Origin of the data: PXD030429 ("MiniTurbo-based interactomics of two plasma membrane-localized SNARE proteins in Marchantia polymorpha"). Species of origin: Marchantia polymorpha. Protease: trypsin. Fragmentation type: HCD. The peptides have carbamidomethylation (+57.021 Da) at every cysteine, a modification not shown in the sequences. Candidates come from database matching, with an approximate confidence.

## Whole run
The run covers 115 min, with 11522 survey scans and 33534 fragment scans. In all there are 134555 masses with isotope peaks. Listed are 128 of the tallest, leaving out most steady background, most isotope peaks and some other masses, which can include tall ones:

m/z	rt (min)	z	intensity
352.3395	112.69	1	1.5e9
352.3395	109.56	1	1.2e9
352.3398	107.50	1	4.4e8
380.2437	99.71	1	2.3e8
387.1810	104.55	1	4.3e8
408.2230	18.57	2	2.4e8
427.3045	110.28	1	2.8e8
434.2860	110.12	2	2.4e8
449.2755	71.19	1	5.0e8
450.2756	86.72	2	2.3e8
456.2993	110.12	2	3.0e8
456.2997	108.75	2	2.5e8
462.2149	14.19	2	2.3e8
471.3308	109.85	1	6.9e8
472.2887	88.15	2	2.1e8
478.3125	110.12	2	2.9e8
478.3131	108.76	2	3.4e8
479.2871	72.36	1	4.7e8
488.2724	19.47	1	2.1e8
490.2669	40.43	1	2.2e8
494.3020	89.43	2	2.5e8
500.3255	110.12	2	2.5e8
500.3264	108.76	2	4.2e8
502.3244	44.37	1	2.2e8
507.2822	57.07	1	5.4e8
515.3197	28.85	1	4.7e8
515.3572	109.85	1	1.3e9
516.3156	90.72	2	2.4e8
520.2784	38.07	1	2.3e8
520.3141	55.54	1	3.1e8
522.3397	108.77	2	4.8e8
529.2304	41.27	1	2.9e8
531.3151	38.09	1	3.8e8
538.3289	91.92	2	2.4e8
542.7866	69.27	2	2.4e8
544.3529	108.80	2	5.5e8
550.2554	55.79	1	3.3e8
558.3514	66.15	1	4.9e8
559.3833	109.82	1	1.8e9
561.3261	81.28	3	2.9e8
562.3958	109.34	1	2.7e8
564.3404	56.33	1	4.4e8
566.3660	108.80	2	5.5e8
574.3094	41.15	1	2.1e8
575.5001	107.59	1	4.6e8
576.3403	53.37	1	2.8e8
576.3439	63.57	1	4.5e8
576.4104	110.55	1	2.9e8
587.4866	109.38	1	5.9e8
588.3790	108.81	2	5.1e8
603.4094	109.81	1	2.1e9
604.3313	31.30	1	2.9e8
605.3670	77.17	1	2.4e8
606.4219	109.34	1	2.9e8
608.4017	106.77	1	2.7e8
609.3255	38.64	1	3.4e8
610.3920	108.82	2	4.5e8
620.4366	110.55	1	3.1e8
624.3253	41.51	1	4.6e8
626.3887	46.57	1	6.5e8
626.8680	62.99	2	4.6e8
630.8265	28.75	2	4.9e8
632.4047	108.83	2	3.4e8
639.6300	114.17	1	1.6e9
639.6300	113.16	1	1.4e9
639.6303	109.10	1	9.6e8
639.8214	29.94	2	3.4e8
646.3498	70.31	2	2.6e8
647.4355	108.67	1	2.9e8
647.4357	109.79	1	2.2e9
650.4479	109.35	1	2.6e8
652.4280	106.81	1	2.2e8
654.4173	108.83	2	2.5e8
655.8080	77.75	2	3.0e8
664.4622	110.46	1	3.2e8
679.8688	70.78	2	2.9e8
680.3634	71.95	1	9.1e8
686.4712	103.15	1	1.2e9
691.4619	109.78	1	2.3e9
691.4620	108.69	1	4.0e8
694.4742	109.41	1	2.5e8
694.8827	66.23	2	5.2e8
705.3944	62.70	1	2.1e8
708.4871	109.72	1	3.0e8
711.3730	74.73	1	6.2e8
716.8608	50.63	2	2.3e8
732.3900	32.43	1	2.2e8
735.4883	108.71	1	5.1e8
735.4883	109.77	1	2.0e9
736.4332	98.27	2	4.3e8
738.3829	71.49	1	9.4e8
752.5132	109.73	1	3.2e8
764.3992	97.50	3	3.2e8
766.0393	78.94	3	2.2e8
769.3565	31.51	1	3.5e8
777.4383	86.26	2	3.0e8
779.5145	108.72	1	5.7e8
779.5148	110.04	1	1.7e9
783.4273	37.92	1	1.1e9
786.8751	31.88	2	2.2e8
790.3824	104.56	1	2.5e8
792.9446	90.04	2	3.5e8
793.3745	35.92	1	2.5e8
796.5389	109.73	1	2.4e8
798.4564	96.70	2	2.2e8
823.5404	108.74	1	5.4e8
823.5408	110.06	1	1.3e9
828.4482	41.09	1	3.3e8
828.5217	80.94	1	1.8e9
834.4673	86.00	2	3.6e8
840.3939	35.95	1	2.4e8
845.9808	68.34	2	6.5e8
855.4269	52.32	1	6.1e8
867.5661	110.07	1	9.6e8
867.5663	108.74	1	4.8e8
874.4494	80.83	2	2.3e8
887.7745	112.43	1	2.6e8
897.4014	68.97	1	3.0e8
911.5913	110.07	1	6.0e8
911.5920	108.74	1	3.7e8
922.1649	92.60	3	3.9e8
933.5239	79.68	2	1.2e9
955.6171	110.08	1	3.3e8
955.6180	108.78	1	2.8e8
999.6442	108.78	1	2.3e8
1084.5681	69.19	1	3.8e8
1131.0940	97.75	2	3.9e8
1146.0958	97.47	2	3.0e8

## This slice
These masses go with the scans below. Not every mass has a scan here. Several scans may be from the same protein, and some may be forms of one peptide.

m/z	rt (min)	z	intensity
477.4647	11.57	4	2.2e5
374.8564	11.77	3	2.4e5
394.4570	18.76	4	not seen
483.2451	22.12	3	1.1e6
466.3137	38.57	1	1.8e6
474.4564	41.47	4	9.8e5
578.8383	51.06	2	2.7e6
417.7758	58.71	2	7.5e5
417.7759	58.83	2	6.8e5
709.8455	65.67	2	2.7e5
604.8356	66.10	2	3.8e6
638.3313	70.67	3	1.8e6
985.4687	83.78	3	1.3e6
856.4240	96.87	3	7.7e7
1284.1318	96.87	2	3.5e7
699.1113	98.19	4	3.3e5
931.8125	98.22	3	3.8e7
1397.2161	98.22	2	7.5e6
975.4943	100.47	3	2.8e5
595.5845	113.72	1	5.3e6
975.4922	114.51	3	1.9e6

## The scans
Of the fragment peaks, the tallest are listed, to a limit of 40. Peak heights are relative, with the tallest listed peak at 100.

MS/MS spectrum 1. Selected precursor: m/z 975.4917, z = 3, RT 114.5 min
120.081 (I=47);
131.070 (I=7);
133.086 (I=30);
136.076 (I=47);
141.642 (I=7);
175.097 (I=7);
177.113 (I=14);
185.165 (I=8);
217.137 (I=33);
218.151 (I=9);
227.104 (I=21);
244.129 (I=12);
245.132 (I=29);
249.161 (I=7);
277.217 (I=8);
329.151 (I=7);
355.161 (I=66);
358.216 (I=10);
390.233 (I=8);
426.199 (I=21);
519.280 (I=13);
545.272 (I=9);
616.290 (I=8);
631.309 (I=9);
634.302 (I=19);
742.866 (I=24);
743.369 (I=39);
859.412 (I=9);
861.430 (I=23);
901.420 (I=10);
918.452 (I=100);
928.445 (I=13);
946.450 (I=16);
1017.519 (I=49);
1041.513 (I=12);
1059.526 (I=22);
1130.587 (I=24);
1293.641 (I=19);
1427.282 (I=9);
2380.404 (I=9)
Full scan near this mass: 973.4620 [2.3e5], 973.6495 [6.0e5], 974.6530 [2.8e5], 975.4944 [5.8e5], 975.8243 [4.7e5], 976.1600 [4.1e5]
Candidate: MILSGELDSLPEQAFYLVGNIDEATAK [0.99]
Ion assignments:
120.081 (I=47) "immonium F";
131.070 (I=7) "unassigned";
133.086 (I=30) "unassigned";
136.076 (I=47) "immonium Y";
141.642 (I=7) "unassigned";
175.097 (I=7) "unassigned";
177.113 (I=14) "unassigned";
185.165 (I=8) "unassigned";
217.137 (I=33) "a2";
218.151 (I=9) "y2";
227.104 (I=21) "internal-PE";
244.129 (I=12) "internal-ATA";
245.132 (I=29) "b2";
249.161 (I=7) "unassigned";
277.217 (I=8) "unassigned";
329.151 (I=7) "unassigned";
355.161 (I=66) "internal-PEQ";
358.216 (I=10) "b3";
390.233 (I=8) "y4";
426.199 (I=21) "internal-PEQA";
519.280 (I=13) "y5";
545.272 (I=9) "unassigned";
616.290 (I=8) "y6-H2O";
631.309 (I=9) "b6";
634.302 (I=19) "y6";
742.866 (I=24) "unassigned";
743.369 (I=39) "unassigned";
859.412 (I=9) "b8";
861.430 (I=23) "y8";
901.420 (I=10) "y9-NH3";
918.452 (I=100) "y9";
928.445 (I=13) "b9-H2O";
946.450 (I=16) "b9";
1017.519 (I=49) "y10";
1041.513 (I=12) "b10-H2O";
1059.526 (I=22) "b10";
1130.587 (I=24) "y11";
1293.641 (I=19) "unassigned";
1427.282 (I=9) "unassigned";
2380.404 (I=9) "unassigned"

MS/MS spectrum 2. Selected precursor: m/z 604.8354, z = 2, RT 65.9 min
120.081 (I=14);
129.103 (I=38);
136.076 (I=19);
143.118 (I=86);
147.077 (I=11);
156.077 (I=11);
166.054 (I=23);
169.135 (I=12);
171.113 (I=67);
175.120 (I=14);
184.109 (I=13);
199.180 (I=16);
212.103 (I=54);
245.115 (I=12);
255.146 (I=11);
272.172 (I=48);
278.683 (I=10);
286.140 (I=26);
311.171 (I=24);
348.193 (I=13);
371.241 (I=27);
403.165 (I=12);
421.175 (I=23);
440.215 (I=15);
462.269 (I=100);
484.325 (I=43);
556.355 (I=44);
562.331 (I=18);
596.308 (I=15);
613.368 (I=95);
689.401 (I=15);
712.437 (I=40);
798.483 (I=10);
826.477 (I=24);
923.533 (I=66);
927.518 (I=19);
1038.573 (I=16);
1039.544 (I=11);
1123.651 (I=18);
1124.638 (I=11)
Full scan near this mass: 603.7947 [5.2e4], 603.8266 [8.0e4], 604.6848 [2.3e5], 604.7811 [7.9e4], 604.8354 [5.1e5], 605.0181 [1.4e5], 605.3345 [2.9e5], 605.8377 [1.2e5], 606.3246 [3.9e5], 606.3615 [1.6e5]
Candidate: GLDPNVEIVPR [0.99]
Ion assignments:
120.081 (I=14) "unassigned";
129.103 (I=38) "unassigned";
136.076 (I=19) "unassigned";
143.118 (I=86) "a2";
147.077 (I=11) "unassigned";
156.077 (I=11) "unassigned";
166.054 (I=23) "unassigned";
169.135 (I=12) "unassigned";
171.113 (I=67) "b2";
175.120 (I=14) "y1";
184.109 (I=13) "internal-PN-CO";
199.180 (I=16) "unassigned";
212.103 (I=54) "internal-PN";
245.115 (I=12) "unassigned";
255.146 (I=11) "y2-NH3";
272.172 (I=48) "y2";
278.683 (I=10) "unassigned";
286.140 (I=26) "b3";
311.171 (I=24) "internal-PNV";
348.193 (I=13) "unassigned";
371.241 (I=27) "y3";
403.165 (I=12) "unassigned";
421.175 (I=23) "unassigned";
440.215 (I=15) "internal-LDPN";
462.269 (I=100) "y8(2+)";
484.325 (I=43) "y4";
556.355 (I=44) "unassigned";
562.331 (I=18) "unassigned";
596.308 (I=15) "b6";
613.368 (I=95) "y5";
689.401 (I=15) "unassigned";
712.437 (I=40) "y6";
798.483 (I=10) "unassigned";
826.477 (I=24) "y7";
923.533 (I=66) "y8";
927.518 (I=19) "unassigned";
1038.573 (I=16) "unassigned";
1039.544 (I=11) "unassigned";
1123.651 (I=18) "unassigned";
1124.638 (I=11) "unassigned"

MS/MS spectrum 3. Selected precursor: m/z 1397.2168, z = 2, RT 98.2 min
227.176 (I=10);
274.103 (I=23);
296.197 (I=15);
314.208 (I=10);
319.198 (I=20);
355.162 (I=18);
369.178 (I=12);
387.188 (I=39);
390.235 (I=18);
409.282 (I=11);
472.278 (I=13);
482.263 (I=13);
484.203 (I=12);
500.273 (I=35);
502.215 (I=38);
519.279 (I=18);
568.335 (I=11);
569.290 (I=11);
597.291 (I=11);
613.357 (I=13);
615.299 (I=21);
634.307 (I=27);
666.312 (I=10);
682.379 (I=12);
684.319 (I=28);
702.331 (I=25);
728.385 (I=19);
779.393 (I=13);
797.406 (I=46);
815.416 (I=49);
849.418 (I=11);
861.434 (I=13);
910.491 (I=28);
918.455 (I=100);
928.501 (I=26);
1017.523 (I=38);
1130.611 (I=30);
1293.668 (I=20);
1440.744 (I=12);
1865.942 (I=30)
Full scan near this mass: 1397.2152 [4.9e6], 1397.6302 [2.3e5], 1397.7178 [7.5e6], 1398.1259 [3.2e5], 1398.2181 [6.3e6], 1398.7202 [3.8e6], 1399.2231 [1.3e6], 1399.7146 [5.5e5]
Compared with scan 1, this peptide measures about 131.03 Da lighter. The peaks in common include scan 1's y4, y5, y6, y8, y9, y10 and y11. Moved by the same mass: scan 1's b3 to 227.176 (b2 here), b6 to 500.273 (b5 here), b8 to 728.385 (b7 here), b9 to 815.416 (b8 here), b10 to 928.501 (b9 here).
Candidate: ILSGELDSLPEQAFYLVGNIDEATAK [0.99]
Ion assignments:
227.176 (I=10) "b2";
274.103 (I=23) "internal-SGE";
296.197 (I=15) "b3-H2O";
314.208 (I=10) "b3";
319.198 (I=20) "y3";
355.162 (I=18) "internal-PEQ";
369.178 (I=12) "unassigned";
387.188 (I=39) "internal-LSGE";
390.235 (I=18) "y4";
409.282 (I=11) "unassigned";
472.278 (I=13) "a5";
482.263 (I=13) "b5-H2O";
484.203 (I=12) "unassigned";
500.273 (I=35) "b5";
502.215 (I=38) "unassigned";
519.279 (I=18) "y5";
568.335 (I=11) "unassigned";
569.290 (I=11) "unassigned";
597.291 (I=11) "unassigned";
613.357 (I=13) "b6";
615.299 (I=21) "unassigned";
634.307 (I=27) "y6";
666.312 (I=10) "unassigned";
682.379 (I=12) "unassigned";
684.319 (I=28) "unassigned";
702.331 (I=25) "unassigned";
728.385 (I=19) "b7";
779.393 (I=13) "unassigned";
797.406 (I=46) "b8-H2O";
815.416 (I=49) "b8";
849.418 (I=11) "unassigned";
861.434 (I=13) "y8";
910.491 (I=28) "b9-H2O";
918.455 (I=100) "y9";
928.501 (I=26) "b9";
1017.523 (I=38) "y10";
1130.611 (I=30) "y11";
1293.668 (I=20) "y12";
1440.744 (I=12) "y13";
1865.942 (I=30) "y17"

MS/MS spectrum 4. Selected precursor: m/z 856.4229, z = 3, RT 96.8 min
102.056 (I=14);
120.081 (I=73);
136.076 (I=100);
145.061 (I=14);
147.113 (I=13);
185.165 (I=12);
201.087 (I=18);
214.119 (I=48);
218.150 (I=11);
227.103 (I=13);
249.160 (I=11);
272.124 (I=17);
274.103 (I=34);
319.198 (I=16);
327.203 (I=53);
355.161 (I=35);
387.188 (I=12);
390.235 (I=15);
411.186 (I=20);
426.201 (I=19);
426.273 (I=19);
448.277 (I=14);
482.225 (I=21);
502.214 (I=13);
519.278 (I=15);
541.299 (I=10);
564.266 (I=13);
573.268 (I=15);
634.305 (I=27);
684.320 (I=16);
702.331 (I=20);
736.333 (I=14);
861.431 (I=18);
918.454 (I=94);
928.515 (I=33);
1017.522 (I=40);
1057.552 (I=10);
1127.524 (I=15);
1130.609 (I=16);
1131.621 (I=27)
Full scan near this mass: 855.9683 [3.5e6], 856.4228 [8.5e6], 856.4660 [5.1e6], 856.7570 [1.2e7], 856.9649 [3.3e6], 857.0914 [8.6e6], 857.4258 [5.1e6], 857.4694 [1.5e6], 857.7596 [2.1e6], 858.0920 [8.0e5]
Compared with scan 3, the neutral mass is about 226.17 Da lighter. Shared peaks include that scan's y3, y4, y5, y6, y8, y9, y10 and y11. Moved by the same mass: that scan's b5 to 274.103 (b3 here), b6 to 387.188 (b4 here), b7 to 502.214 (b5 here), b9 to 702.331 (b7 here).
Candidate: SGELDSLPEQAFYLVGNIDEATAK [0.99]
Ion assignments:
102.056 (I=14) "immonium E";
120.081 (I=73) "immonium F";
136.076 (I=100) "immonium Y";
145.061 (I=14) "b2";
147.113 (I=13) "y1";
185.165 (I=12) "unassigned";
201.087 (I=18) "internal-EA";
214.119 (I=48) "unassigned";
218.150 (I=11) "y2";
227.103 (I=13) "internal-PE";
249.160 (I=11) "unassigned";
272.124 (I=17) "unassigned";
274.103 (I=34) "b3";
319.198 (I=16) "y3";
327.203 (I=53) "unassigned";
355.161 (I=35) "internal-PEQ";
387.188 (I=12) "b4";
390.235 (I=15) "y4";
411.186 (I=20) "unassigned";
426.201 (I=19) "internal-PEQA";
426.273 (I=19) "unassigned";
448.277 (I=14) "unassigned";
482.225 (I=21) "unassigned";
502.214 (I=13) "b5";
519.278 (I=15) "y5";
541.299 (I=10) "unassigned";
564.266 (I=13) "unassigned";
573.268 (I=15) "internal-PEQAF";
634.305 (I=27) "y6";
684.320 (I=16) "b7-H2O";
702.331 (I=20) "b7";
736.333 (I=14) "internal-PEQAFY";
861.431 (I=18) "y8";
918.454 (I=94) "y9";
928.515 (I=33) "unassigned";
1017.522 (I=40) "y10";
1057.552 (I=10) "unassigned";
1127.524 (I=15) "b11";
1130.609 (I=16) "y11";
1131.621 (I=27) "unassigned"

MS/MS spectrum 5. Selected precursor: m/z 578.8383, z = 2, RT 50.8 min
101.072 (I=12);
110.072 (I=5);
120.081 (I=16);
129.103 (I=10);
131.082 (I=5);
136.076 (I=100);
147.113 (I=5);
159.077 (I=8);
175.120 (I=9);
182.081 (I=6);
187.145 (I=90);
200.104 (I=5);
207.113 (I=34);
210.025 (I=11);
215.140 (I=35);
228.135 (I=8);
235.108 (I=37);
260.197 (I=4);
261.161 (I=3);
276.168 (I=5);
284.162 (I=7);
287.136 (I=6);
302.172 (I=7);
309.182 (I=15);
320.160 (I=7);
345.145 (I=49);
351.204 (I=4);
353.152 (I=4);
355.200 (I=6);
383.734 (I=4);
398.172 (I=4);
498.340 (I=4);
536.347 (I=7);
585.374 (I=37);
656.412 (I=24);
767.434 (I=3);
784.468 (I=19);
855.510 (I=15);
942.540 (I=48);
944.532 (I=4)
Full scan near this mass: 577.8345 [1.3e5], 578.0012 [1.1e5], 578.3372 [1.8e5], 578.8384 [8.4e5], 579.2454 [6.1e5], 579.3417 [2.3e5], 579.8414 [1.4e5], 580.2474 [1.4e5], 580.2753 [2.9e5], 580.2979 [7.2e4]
Candidate: TLSAQAPVLTR [0.99]
Ion assignments:
101.072 (I=12) "immonium Q";
110.072 (I=5) "unassigned";
120.081 (I=16) "unassigned";
129.103 (I=10) "unassigned";
131.082 (I=5) "internal-SA-CO";
136.076 (I=100) "unassigned";
147.113 (I=5) "unassigned";
159.077 (I=8) "internal-SA";
175.120 (I=9) "y1";
182.081 (I=6) "unassigned";
187.145 (I=90) "a2";
200.104 (I=5) "internal-AQ";
207.113 (I=34) "unassigned";
210.025 (I=11) "unassigned";
215.140 (I=35) "b2";
228.135 (I=8) "unassigned";
235.108 (I=37) "unassigned";
260.197 (I=4) "unassigned";
261.161 (I=3) "unassigned";
276.168 (I=5) "y2";
284.162 (I=7) "b3-H2O";
287.136 (I=6) "internal-SAQ";
302.172 (I=7) "b3";
309.182 (I=15) "unassigned";
320.160 (I=7) "unassigned";
345.145 (I=49) "unassigned";
351.204 (I=4) "unassigned";
353.152 (I=4) "unassigned";
355.200 (I=6) "b4-H2O";
383.734 (I=4) "y7-H2O(2+)";
398.172 (I=4) "unassigned";
498.340 (I=4) "unassigned";
536.347 (I=7) "unassigned";
585.374 (I=37) "y5";
656.412 (I=24) "y6";
767.434 (I=3) "unassigned";
784.468 (I=19) "y7";
855.510 (I=15) "y8";
942.540 (I=48) "y9";
944.532 (I=4) "unassigned"

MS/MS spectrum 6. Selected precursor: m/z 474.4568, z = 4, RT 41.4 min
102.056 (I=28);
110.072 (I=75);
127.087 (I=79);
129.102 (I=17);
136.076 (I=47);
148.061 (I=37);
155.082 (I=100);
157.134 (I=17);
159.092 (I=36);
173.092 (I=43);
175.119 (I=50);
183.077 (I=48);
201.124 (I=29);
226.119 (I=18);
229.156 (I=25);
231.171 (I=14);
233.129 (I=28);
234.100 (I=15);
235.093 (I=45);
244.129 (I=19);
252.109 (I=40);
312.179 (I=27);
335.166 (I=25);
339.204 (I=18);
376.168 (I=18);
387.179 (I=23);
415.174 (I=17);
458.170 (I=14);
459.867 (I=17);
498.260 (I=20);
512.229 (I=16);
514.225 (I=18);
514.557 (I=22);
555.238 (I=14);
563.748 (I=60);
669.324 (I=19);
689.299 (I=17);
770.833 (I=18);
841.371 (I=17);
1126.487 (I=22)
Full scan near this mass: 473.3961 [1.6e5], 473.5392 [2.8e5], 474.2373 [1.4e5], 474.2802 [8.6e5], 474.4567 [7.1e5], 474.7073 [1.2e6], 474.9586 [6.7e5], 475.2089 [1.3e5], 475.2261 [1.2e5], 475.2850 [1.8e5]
Candidate: EAGPYGGHPGMGDGNWHR [0.90]
Ion assignments:
102.056 (I=28) "a1";
110.072 (I=75) "immonium H";
127.087 (I=79) "internal-GP-CO";
129.102 (I=17) "unassigned";
136.076 (I=47) "immonium Y";
148.061 (I=37) "unassigned";
155.082 (I=100) "internal-GP";
157.134 (I=17) "unassigned";
159.092 (I=36) "immonium W";
173.092 (I=43) "a2";
175.119 (I=50) "y1";
183.077 (I=48) "b2-H2O";
201.124 (I=29) "unassigned";
226.119 (I=18) "internal-AGP";
229.156 (I=25) "unassigned";
231.171 (I=14) "unassigned";
233.129 (I=28) "unassigned";
234.100 (I=15) "unassigned";
235.093 (I=45) "unassigned";
244.129 (I=19) "unassigned";
252.109 (I=40) "internal-GGH";
312.179 (I=27) "y2";
335.166 (I=25) "y5(2+)";
339.204 (I=18) "unassigned";
376.168 (I=18) "y10(3+)";
387.179 (I=23) "unassigned";
415.174 (I=17) "internal-YGGH";
458.170 (I=14) "internal-PGMGD";
459.867 (I=17) "y13(3+)";
498.260 (I=20) "y3";
512.229 (I=16) "internal-PYGGH";
514.225 (I=18) "y14(3+)";
514.557 (I=22) "y14(3+)+i";
555.238 (I=14) "y10-NH3(2+)";
563.748 (I=60) "y10(2+)";
669.324 (I=19) "y5";
689.299 (I=17) "y13(2+)";
770.833 (I=18) "y14(2+)";
841.371 (I=17) "y7";
1126.487 (I=22) "y10"

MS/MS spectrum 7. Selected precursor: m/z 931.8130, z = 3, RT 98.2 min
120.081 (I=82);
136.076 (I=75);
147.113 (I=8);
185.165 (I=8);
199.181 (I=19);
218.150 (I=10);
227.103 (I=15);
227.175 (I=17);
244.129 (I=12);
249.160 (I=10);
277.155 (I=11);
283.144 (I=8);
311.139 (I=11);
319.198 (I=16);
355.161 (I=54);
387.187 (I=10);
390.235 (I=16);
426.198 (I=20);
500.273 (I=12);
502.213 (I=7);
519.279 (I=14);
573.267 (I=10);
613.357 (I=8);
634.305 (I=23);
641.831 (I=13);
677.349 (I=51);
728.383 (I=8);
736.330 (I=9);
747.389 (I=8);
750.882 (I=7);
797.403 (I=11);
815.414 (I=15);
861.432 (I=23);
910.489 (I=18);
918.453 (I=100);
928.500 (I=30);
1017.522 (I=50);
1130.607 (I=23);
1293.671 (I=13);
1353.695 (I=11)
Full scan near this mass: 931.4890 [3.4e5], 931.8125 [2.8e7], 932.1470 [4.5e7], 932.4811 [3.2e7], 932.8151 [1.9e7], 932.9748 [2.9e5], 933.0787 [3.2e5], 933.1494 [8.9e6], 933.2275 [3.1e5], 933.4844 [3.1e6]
Same neutral mass as scan 3, at another charge and at about the same time. Recurring here: that scan's y4, y5, y6, y8, y9, y10, y11 and y12.
Candidate: ILSGELDSLPEQAFYLVGNIDEATAK [0.99]
Ion assignments:
120.081 (I=82) "immonium F";
136.076 (I=75) "immonium Y";
147.113 (I=8) "y1";
185.165 (I=8) "unassigned";
199.181 (I=19) "a2";
218.150 (I=10) "y2";
227.103 (I=15) "internal-PE";
227.175 (I=17) "b2";
244.129 (I=12) "internal-ATA";
249.160 (I=10) "internal-YL-CO";
277.155 (I=11) "internal-YL";
283.144 (I=8) "internal-FY-CO";
311.139 (I=11) "internal-FY";
319.198 (I=16) "y3";
355.161 (I=54) "internal-PEQ";
387.187 (I=10) "internal-LSGE";
390.235 (I=16) "y4";
426.198 (I=20) "internal-PEQA";
500.273 (I=12) "b5";
502.213 (I=7) "unassigned";
519.279 (I=14) "y5";
573.267 (I=10) "internal-PEQAF";
613.357 (I=8) "b6";
634.305 (I=23) "y6";
641.831 (I=13) "unassigned";
677.349 (I=51) "unassigned";
728.383 (I=8) "b7";
736.330 (I=9) "internal-PEQAFY";
747.389 (I=8) "y7";
750.882 (I=7) "unassigned";
797.403 (I=11) "b8-H2O";
815.414 (I=15) "b8";
861.432 (I=23) "y8";
910.489 (I=18) "b9-H2O";
918.453 (I=100) "y9";
928.500 (I=30) "b9";
1017.522 (I=50) "y10";
1130.607 (I=23) "y11";
1293.671 (I=13) "y12";
1353.695 (I=11) "b13"

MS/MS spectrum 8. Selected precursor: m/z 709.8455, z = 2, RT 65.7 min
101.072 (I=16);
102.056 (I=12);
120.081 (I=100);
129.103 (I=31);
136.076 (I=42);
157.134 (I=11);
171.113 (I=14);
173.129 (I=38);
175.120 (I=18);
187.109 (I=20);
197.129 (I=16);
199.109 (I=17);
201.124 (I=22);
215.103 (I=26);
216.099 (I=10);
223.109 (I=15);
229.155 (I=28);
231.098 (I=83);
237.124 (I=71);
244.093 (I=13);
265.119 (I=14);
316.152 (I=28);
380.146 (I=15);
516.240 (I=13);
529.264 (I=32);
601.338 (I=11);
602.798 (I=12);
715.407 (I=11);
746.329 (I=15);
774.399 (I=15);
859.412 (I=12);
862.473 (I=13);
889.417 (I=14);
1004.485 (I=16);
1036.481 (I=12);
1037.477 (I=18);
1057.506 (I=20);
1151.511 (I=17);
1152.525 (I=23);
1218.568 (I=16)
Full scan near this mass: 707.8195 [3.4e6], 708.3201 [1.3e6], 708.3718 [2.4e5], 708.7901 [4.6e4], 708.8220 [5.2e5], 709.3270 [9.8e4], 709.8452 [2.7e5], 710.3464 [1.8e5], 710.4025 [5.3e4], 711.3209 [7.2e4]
Candidate: VDFPTLGSEKNPD [0.75]
Ion assignments:
101.072 (I=16) "unassigned";
102.056 (I=12) "immonium E";
120.081 (I=100) "immonium F";
129.103 (I=31) "unassigned";
136.076 (I=42) "unassigned";
157.134 (I=11) "unassigned";
171.113 (I=14) "unassigned";
173.129 (I=38) "unassigned";
175.120 (I=18) "unassigned";
187.109 (I=20) "a2";
197.129 (I=16) "unassigned";
199.109 (I=17) "unassigned";
201.124 (I=22) "unassigned";
215.103 (I=26) "b2";
216.099 (I=10) "unassigned";
223.109 (I=15) "unassigned";
229.155 (I=28) "unassigned";
231.098 (I=83) "y2";
237.124 (I=71) "unassigned";
244.093 (I=13) "unassigned";
265.119 (I=14) "unassigned";
316.152 (I=28) "unassigned";
380.146 (I=15) "unassigned";
516.240 (I=13) "unassigned";
529.264 (I=32) "y10(2+)";
601.338 (I=11) "unassigned";
602.798 (I=12) "y11(2+)";
715.407 (I=11) "unassigned";
746.329 (I=15) "y7";
774.399 (I=15) "unassigned";
859.412 (I=12) "y8";
862.473 (I=13) "unassigned";
889.417 (I=14) "unassigned";
1004.485 (I=16) "unassigned";
1036.481 (I=12) "unassigned";
1037.477 (I=18) "unassigned";
1057.506 (I=20) "y10";
1151.511 (I=17) "unassigned";
1152.525 (I=23) "unassigned";
1218.568 (I=16) "unassigned"

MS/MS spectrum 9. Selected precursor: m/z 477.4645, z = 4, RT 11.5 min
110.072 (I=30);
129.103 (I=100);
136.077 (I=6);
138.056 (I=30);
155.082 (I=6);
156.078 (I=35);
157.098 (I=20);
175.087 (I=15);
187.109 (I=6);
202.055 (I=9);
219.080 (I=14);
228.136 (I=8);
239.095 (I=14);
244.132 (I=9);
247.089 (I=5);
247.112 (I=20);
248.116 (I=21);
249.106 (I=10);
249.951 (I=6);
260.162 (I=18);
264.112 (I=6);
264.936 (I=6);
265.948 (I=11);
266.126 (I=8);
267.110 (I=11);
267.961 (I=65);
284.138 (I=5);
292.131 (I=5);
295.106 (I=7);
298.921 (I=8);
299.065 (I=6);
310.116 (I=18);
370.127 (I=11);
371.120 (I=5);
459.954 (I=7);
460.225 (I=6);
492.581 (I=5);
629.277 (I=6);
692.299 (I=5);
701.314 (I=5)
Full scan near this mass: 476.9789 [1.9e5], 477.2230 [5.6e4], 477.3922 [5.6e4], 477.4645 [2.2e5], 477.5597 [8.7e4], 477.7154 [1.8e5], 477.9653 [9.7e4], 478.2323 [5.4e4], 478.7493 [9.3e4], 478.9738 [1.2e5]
Candidate: unidentified

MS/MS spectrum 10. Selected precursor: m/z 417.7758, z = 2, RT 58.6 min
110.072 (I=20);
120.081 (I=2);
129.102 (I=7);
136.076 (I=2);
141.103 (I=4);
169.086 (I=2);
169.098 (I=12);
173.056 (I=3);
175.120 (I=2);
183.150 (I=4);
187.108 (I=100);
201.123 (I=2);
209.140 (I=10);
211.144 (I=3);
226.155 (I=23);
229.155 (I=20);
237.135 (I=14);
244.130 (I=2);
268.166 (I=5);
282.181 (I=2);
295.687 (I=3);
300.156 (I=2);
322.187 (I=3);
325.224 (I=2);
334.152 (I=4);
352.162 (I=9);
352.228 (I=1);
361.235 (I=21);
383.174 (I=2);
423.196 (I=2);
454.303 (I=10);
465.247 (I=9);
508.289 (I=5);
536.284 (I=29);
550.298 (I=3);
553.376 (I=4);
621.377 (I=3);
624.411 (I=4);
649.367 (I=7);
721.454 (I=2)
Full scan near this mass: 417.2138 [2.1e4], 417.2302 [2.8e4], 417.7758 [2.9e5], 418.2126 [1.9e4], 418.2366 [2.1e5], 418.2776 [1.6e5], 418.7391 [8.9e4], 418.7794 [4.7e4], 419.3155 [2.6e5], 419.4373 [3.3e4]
Candidate: IPAVPKPI [0.99]
Ion assignments:
110.072 (I=20) "unassigned";
120.081 (I=2) "unassigned";
129.102 (I=7) "unassigned";
136.076 (I=2) "unassigned";
141.103 (I=4) "unassigned";
169.086 (I=2) "unassigned";
169.098 (I=12) "unassigned";
173.056 (I=3) "unassigned";
175.120 (I=2) "unassigned";
183.150 (I=4) "a2";
187.108 (I=100) "unassigned";
201.123 (I=2) "unassigned";
209.140 (I=10) "unassigned";
211.144 (I=3) "b2";
226.155 (I=23) "unassigned";
229.155 (I=20) "y2";
237.135 (I=14) "unassigned";
244.130 (I=2) "unassigned";
268.166 (I=5) "unassigned";
282.181 (I=2) "b3";
295.687 (I=3) "unassigned";
300.156 (I=2) "unassigned";
322.187 (I=3) "unassigned";
325.224 (I=2) "unassigned";
334.152 (I=4) "unassigned";
352.162 (I=9) "unassigned";
352.228 (I=1) "b7(2+)";
361.235 (I=21) "y7(2+)";
383.174 (I=2) "unassigned";
423.196 (I=2) "unassigned";
454.303 (I=10) "y4";
465.247 (I=9) "unassigned";
508.289 (I=5) "unassigned";
536.284 (I=29) "unassigned";
550.298 (I=3) "unassigned";
553.376 (I=4) "y5";
621.377 (I=3) "unassigned";
624.411 (I=4) "y6";
649.367 (I=7) "unassigned";
721.454 (I=2) "y7"

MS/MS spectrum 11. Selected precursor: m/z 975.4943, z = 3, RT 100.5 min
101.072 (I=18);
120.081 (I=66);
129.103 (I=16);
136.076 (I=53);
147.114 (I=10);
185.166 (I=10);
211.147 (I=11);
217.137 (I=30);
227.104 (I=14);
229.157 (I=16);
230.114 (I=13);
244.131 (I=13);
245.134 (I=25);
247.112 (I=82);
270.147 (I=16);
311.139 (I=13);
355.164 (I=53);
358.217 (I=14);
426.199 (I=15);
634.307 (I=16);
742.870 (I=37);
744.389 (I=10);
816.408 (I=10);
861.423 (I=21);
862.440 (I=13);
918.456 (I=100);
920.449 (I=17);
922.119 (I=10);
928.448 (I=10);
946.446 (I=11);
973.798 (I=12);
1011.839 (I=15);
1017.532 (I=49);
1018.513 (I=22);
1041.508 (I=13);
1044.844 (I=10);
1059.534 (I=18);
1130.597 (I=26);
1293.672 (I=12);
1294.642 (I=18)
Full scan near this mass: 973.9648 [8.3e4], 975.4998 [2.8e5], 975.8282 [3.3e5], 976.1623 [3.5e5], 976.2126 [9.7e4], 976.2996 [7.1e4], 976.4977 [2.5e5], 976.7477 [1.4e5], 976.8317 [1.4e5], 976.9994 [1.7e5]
Same precursor as scan 1, but 14 min earlier. Shared peaks include scan 1's b3, b9, b10, y6, y8, y9, y10 and y11.
Candidate: MILSGELDSLPEQAFYLVGNIDEATAK [0.90]
Ion assignments:
101.072 (I=18) "immonium Q";
120.081 (I=66) "immonium F";
129.103 (I=16) "y1-H2O";
136.076 (I=53) "immonium Y";
147.114 (I=10) "y1";
185.166 (I=10) "unassigned";
211.147 (I=11) "unassigned";
217.137 (I=30) "a2";
227.104 (I=14) "internal-PE";
229.157 (I=16) "unassigned";
230.114 (I=13) "unassigned";
244.131 (I=13) "internal-ATA";
245.134 (I=25) "b2";
247.112 (I=82) "unassigned";
270.147 (I=16) "unassigned";
311.139 (I=13) "internal-FY";
355.164 (I=53) "internal-PEQ";
358.217 (I=14) "b3";
426.199 (I=15) "internal-PEQA";
634.307 (I=16) "y6";
742.870 (I=37) "unassigned";
744.389 (I=10) "b7";
816.408 (I=10) "unassigned";
861.423 (I=21) "y8";
862.440 (I=13) "unassigned";
918.456 (I=100) "y9";
920.449 (I=17) "unassigned";
922.119 (I=10) "unassigned";
928.448 (I=10) "b9-H2O";
946.446 (I=11) "b9";
973.798 (I=12) "unassigned";
1011.839 (I=15) "unassigned";
1017.532 (I=49) "y10";
1018.513 (I=22) "unassigned";
1041.508 (I=13) "b10-H2O";
1044.844 (I=10) "unassigned";
1059.534 (I=18) "b10";
1130.597 (I=26) "y11";
1293.672 (I=12) "y12";
1294.642 (I=18) "unassigned"

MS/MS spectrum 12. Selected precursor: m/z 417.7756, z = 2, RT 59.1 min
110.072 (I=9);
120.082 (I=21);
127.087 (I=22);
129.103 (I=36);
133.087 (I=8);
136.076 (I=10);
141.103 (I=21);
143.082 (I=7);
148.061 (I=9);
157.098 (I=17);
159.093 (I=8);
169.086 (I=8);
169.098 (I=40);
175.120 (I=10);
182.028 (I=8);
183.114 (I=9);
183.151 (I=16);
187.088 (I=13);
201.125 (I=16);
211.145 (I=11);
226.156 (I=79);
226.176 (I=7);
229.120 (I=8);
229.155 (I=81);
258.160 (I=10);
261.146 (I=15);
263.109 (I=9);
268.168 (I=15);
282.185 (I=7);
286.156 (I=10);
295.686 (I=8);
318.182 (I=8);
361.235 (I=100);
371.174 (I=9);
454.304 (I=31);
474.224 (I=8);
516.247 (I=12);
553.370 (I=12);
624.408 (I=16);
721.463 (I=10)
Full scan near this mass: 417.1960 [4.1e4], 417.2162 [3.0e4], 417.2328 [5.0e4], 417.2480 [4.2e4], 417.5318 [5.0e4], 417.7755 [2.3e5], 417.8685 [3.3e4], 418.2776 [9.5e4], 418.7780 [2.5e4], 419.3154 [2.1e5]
The same precursor as scan 10. Shared peaks include that scan's b2, b3, y2, y4, y5, y6, y7 and y7(2+).
Candidate: IPAVPKPI [0.99]
Ion assignments:
110.072 (I=9) "unassigned";
120.082 (I=21) "unassigned";
127.087 (I=22) "unassigned";
129.103 (I=36) "unassigned";
133.087 (I=8) "unassigned";
136.076 (I=10) "unassigned";
141.103 (I=21) "unassigned";
143.082 (I=7) "unassigned";
148.061 (I=9) "unassigned";
157.098 (I=17) "unassigned";
159.093 (I=8) "unassigned";
169.086 (I=8) "unassigned";
169.098 (I=40) "unassigned";
175.120 (I=10) "unassigned";
182.028 (I=8) "unassigned";
183.114 (I=9) "unassigned";
183.151 (I=16) "a2";
187.088 (I=13) "unassigned";
201.125 (I=16) "unassigned";
211.145 (I=11) "b2";
226.156 (I=79) "unassigned";
226.176 (I=7) "unassigned";
229.120 (I=8) "unassigned";
229.155 (I=81) "y2";
258.160 (I=10) "unassigned";
261.146 (I=15) "unassigned";
263.109 (I=9) "unassigned";
268.168 (I=15) "internal-PAV";
282.185 (I=7) "b3";
286.156 (I=10) "unassigned";
295.686 (I=8) "unassigned";
318.182 (I=8) "unassigned";
361.235 (I=100) "y7(2+)";
371.174 (I=9) "unassigned";
454.304 (I=31) "y4";
474.224 (I=8) "unassigned";
516.247 (I=12) "unassigned";
553.370 (I=12) "y5";
624.408 (I=16) "y6";
721.463 (I=10) "y7"

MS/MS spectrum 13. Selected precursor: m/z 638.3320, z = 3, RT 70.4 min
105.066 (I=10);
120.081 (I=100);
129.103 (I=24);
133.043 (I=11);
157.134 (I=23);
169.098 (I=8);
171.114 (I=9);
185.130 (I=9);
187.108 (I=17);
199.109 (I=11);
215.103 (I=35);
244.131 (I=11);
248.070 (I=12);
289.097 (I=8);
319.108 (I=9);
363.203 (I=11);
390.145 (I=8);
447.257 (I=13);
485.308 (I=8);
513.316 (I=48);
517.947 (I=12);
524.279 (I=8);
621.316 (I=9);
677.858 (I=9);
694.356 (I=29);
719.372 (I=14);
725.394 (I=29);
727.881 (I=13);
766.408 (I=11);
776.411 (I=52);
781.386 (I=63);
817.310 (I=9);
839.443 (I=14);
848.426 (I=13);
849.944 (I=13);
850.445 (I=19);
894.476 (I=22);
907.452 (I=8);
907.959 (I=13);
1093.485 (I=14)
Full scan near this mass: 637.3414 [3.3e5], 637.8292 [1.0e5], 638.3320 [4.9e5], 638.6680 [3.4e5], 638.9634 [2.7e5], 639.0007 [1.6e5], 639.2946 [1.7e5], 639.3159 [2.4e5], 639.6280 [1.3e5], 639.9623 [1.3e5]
Candidate: VDFPTLGSEKNPDLRPQ [0.99]
Ion assignments:
105.066 (I=10) "unassigned";
120.081 (I=100) "immonium F";
129.103 (I=24) "unassigned";
133.043 (I=11) "unassigned";
157.134 (I=23) "unassigned";
169.098 (I=8) "unassigned";
171.114 (I=9) "internal-LG";
185.130 (I=9) "unassigned";
187.108 (I=17) "a2";
199.109 (I=11) "internal-PT";
215.103 (I=35) "b2";
244.131 (I=11) "y2";
248.070 (I=12) "unassigned";
289.097 (I=8) "unassigned";
319.108 (I=9) "unassigned";
363.203 (I=11) "y6(2+)";
390.145 (I=8) "unassigned";
447.257 (I=13) "unassigned";
485.308 (I=8) "unassigned";
513.316 (I=48) "y4";
517.947 (I=12) "y14(3+)";
524.279 (I=8) "unassigned";
621.316 (I=9) "unassigned";
677.858 (I=9) "unassigned";
694.356 (I=29) "unassigned";
719.372 (I=14) "y13-NH3(2+)";
725.394 (I=29) "y6";
727.881 (I=13) "y13(2+)";
766.408 (I=11) "unassigned";
776.411 (I=52) "y14(2+)";
781.386 (I=63) "unassigned";
817.310 (I=9) "unassigned";
839.443 (I=14) "y7";
848.426 (I=13) "unassigned";
849.944 (I=13) "y15(2+)";
850.445 (I=19) "y15(2+)+i";
894.476 (I=22) "unassigned";
907.452 (I=8) "y16(2+)";
907.959 (I=13) "y16(2+)+i";
1093.485 (I=14) "unassigned"

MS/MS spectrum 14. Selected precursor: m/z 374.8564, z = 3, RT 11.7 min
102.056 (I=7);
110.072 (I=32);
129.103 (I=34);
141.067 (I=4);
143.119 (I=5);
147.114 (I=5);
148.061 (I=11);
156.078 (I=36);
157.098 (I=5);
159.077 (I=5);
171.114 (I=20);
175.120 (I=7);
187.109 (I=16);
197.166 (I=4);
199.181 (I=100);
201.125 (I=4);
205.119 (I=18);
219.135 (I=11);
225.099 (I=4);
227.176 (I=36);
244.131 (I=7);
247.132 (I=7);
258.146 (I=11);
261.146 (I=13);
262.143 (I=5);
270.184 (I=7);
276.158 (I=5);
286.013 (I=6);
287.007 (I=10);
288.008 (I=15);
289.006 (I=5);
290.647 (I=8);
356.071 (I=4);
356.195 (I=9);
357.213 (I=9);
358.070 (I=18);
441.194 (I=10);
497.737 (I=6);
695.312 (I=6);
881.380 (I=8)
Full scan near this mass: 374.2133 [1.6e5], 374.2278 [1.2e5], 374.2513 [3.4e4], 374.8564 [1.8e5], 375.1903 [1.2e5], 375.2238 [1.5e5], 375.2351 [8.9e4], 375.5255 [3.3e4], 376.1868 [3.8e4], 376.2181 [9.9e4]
Candidate: KLGEDSHSLH [0.99]
Ion assignments:
102.056 (I=7) "immonium E";
110.072 (I=32) "immonium H";
129.103 (I=34) "unassigned";
141.067 (I=4) "unassigned";
143.119 (I=5) "unassigned";
147.114 (I=5) "unassigned";
148.061 (I=11) "unassigned";
156.078 (I=36) "y1";
157.098 (I=5) "unassigned";
159.077 (I=5) "unassigned";
171.114 (I=20) "unassigned";
175.120 (I=7) "unassigned";
187.109 (I=16) "unassigned";
197.166 (I=4) "unassigned";
199.181 (I=100) "unassigned";
201.125 (I=4) "unassigned";
205.119 (I=18) "unassigned";
219.135 (I=11) "unassigned";
225.099 (I=4) "unassigned";
227.176 (I=36) "unassigned";
244.131 (I=7) "unassigned";
247.132 (I=7) "y4(2+)";
258.146 (I=11) "unassigned";
261.146 (I=13) "unassigned";
262.143 (I=5) "unassigned";
270.184 (I=7) "unassigned";
276.158 (I=5) "unassigned";
286.013 (I=6) "unassigned";
287.007 (I=10) "unassigned";
288.008 (I=15) "unassigned";
289.006 (I=5) "unassigned";
290.647 (I=8) "y5(2+)";
356.071 (I=4) "unassigned";
356.195 (I=9) "y3";
357.213 (I=9) "unassigned";
358.070 (I=18) "unassigned";
441.194 (I=10) "y8(2+)";
497.737 (I=6) "y9(2+)";
695.312 (I=6) "y6";
881.380 (I=8) "y8"

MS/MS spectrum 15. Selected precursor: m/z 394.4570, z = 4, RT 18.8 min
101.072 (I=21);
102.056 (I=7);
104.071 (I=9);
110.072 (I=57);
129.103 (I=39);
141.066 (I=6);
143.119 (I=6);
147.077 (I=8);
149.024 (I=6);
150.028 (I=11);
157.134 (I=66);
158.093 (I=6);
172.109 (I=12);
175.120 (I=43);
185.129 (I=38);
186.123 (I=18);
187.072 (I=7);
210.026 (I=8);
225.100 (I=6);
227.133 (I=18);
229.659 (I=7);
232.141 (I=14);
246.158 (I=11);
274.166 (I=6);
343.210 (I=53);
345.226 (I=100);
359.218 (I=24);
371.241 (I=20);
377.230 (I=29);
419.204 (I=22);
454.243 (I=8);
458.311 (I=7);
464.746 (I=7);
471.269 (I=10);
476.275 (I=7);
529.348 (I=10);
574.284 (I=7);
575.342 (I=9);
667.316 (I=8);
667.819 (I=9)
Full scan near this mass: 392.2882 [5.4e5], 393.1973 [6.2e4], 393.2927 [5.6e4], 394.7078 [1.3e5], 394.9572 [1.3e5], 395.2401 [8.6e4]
Candidate: KLGEDSHSLHQPAR [0.90]
Ion assignments:
101.072 (I=21) "immonium Q";
102.056 (I=7) "immonium E";
104.071 (I=9) "unassigned";
110.072 (I=57) "immonium H";
129.103 (I=39) "unassigned";
141.066 (I=6) "unassigned";
143.119 (I=6) "unassigned";
147.077 (I=8) "unassigned";
149.024 (I=6) "unassigned";
150.028 (I=11) "unassigned";
157.134 (I=66) "unassigned";
158.093 (I=6) "y1-NH3";
172.109 (I=12) "y3(2+)";
175.120 (I=43) "y1";
185.129 (I=38) "unassigned";
186.123 (I=18) "unassigned";
187.072 (I=7) "unassigned";
210.026 (I=8) "unassigned";
225.100 (I=6) "unassigned";
227.133 (I=18) "unassigned";
229.659 (I=7) "unassigned";
232.141 (I=14) "unassigned";
246.158 (I=11) "y2";
274.166 (I=6) "unassigned";
343.210 (I=53) "y3";
345.226 (I=100) "unassigned";
359.218 (I=24) "unassigned";
371.241 (I=20) "unassigned";
377.230 (I=29) "unassigned";
419.204 (I=22) "unassigned";
454.243 (I=8) "y4-NH3";
458.311 (I=7) "unassigned";
464.746 (I=7) "y8-NH3(2+)";
471.269 (I=10) "y4";
476.275 (I=7) "unassigned";
529.348 (I=10) "unassigned";
574.284 (I=7) "y10(2+)";
575.342 (I=9) "unassigned";
667.316 (I=8) "y12(2+)";
667.819 (I=9) "y12(2+)+i"

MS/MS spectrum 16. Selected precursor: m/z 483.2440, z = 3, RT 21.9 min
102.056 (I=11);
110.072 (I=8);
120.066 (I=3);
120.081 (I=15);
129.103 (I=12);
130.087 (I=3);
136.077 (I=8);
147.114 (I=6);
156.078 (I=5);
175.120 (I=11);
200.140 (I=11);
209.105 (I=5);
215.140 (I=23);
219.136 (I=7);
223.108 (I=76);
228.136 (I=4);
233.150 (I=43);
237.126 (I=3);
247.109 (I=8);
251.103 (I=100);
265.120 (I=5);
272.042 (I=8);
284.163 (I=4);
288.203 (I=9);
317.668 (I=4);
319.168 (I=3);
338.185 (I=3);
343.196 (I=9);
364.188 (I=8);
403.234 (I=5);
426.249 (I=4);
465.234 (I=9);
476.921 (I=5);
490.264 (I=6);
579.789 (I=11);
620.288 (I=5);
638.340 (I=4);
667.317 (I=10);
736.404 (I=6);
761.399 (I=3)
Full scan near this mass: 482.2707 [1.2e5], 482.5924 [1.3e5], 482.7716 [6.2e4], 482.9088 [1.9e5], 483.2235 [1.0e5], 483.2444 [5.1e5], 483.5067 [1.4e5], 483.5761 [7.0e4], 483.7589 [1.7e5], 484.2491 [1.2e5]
Candidate: unidentified

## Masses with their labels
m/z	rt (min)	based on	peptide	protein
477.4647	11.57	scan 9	unknown	-
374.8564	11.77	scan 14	KLGEDSHSLH	BAT2 N-terminal domain-containing protein (A0A176WN51)
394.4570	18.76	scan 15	KLGEDSHSLHQPAR	BAT2 N-terminal domain-containing protein (A0A176WN51)
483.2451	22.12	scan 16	unknown	-
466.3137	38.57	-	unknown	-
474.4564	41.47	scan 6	EAGPYGGHPGMGDGNWHR	BAT2 N-terminal domain-containing protein (A0A176WN51)
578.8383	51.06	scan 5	TLSAQAPVLTR	BAT2 N-terminal domain-containing protein (A0A176WN51)
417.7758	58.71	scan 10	IPAVPKPI	BAT2 N-terminal domain-containing protein (A0A176WN51)
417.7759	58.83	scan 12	IPAVPKPI	BAT2 N-terminal domain-containing protein (A0A176WN51)
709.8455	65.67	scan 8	VDFPTLGSEKNPD (uncertain)	BAT2 N-terminal domain-containing protein (A0A176WN51), if the peptide is right
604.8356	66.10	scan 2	GLDPNVEIVPR	BAT2 N-terminal domain-containing protein (A0A176WN51)
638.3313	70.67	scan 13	VDFPTLGSEKNPDLRPQ	BAT2 N-terminal domain-containing protein (A0A176WN51)
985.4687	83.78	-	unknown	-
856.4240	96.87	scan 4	SGELDSLPEQAFYLVGNIDEATAK	atpB
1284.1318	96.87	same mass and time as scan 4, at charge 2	SGELDSLPEQAFYLVGNIDEATAK	atpB
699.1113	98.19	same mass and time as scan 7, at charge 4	ILSGELDSLPEQAFYLVGNIDEATAK	atpB
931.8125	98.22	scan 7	ILSGELDSLPEQAFYLVGNIDEATAK	atpB
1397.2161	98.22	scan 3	ILSGELDSLPEQAFYLVGNIDEATAK	atpB
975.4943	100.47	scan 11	MILSGELDSLPEQAFYLVGNIDEATAK	atpB
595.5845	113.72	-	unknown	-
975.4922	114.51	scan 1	MILSGELDSLPEQAFYLVGNIDEATAK	atpB

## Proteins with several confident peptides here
- Scans 1, 3, 4, 7 and 11: 3 peptides of ATP synthase subunit beta, chloroplastic (atpB, P06284). These scans cover residues 458-484 of its 492 residues.
- Scans 2, 5, 6, 10, 12, 13, 14 and 15: 7 peptides of BAT2 N-terminal domain-containing protein (AXG93_1487s1160, A0A176WN51). These scans cover residues 21-28, 39-49, 169-179, 203-216, 222-238 and 295-312 of its 2053 residues. Scan 8 may belong here too.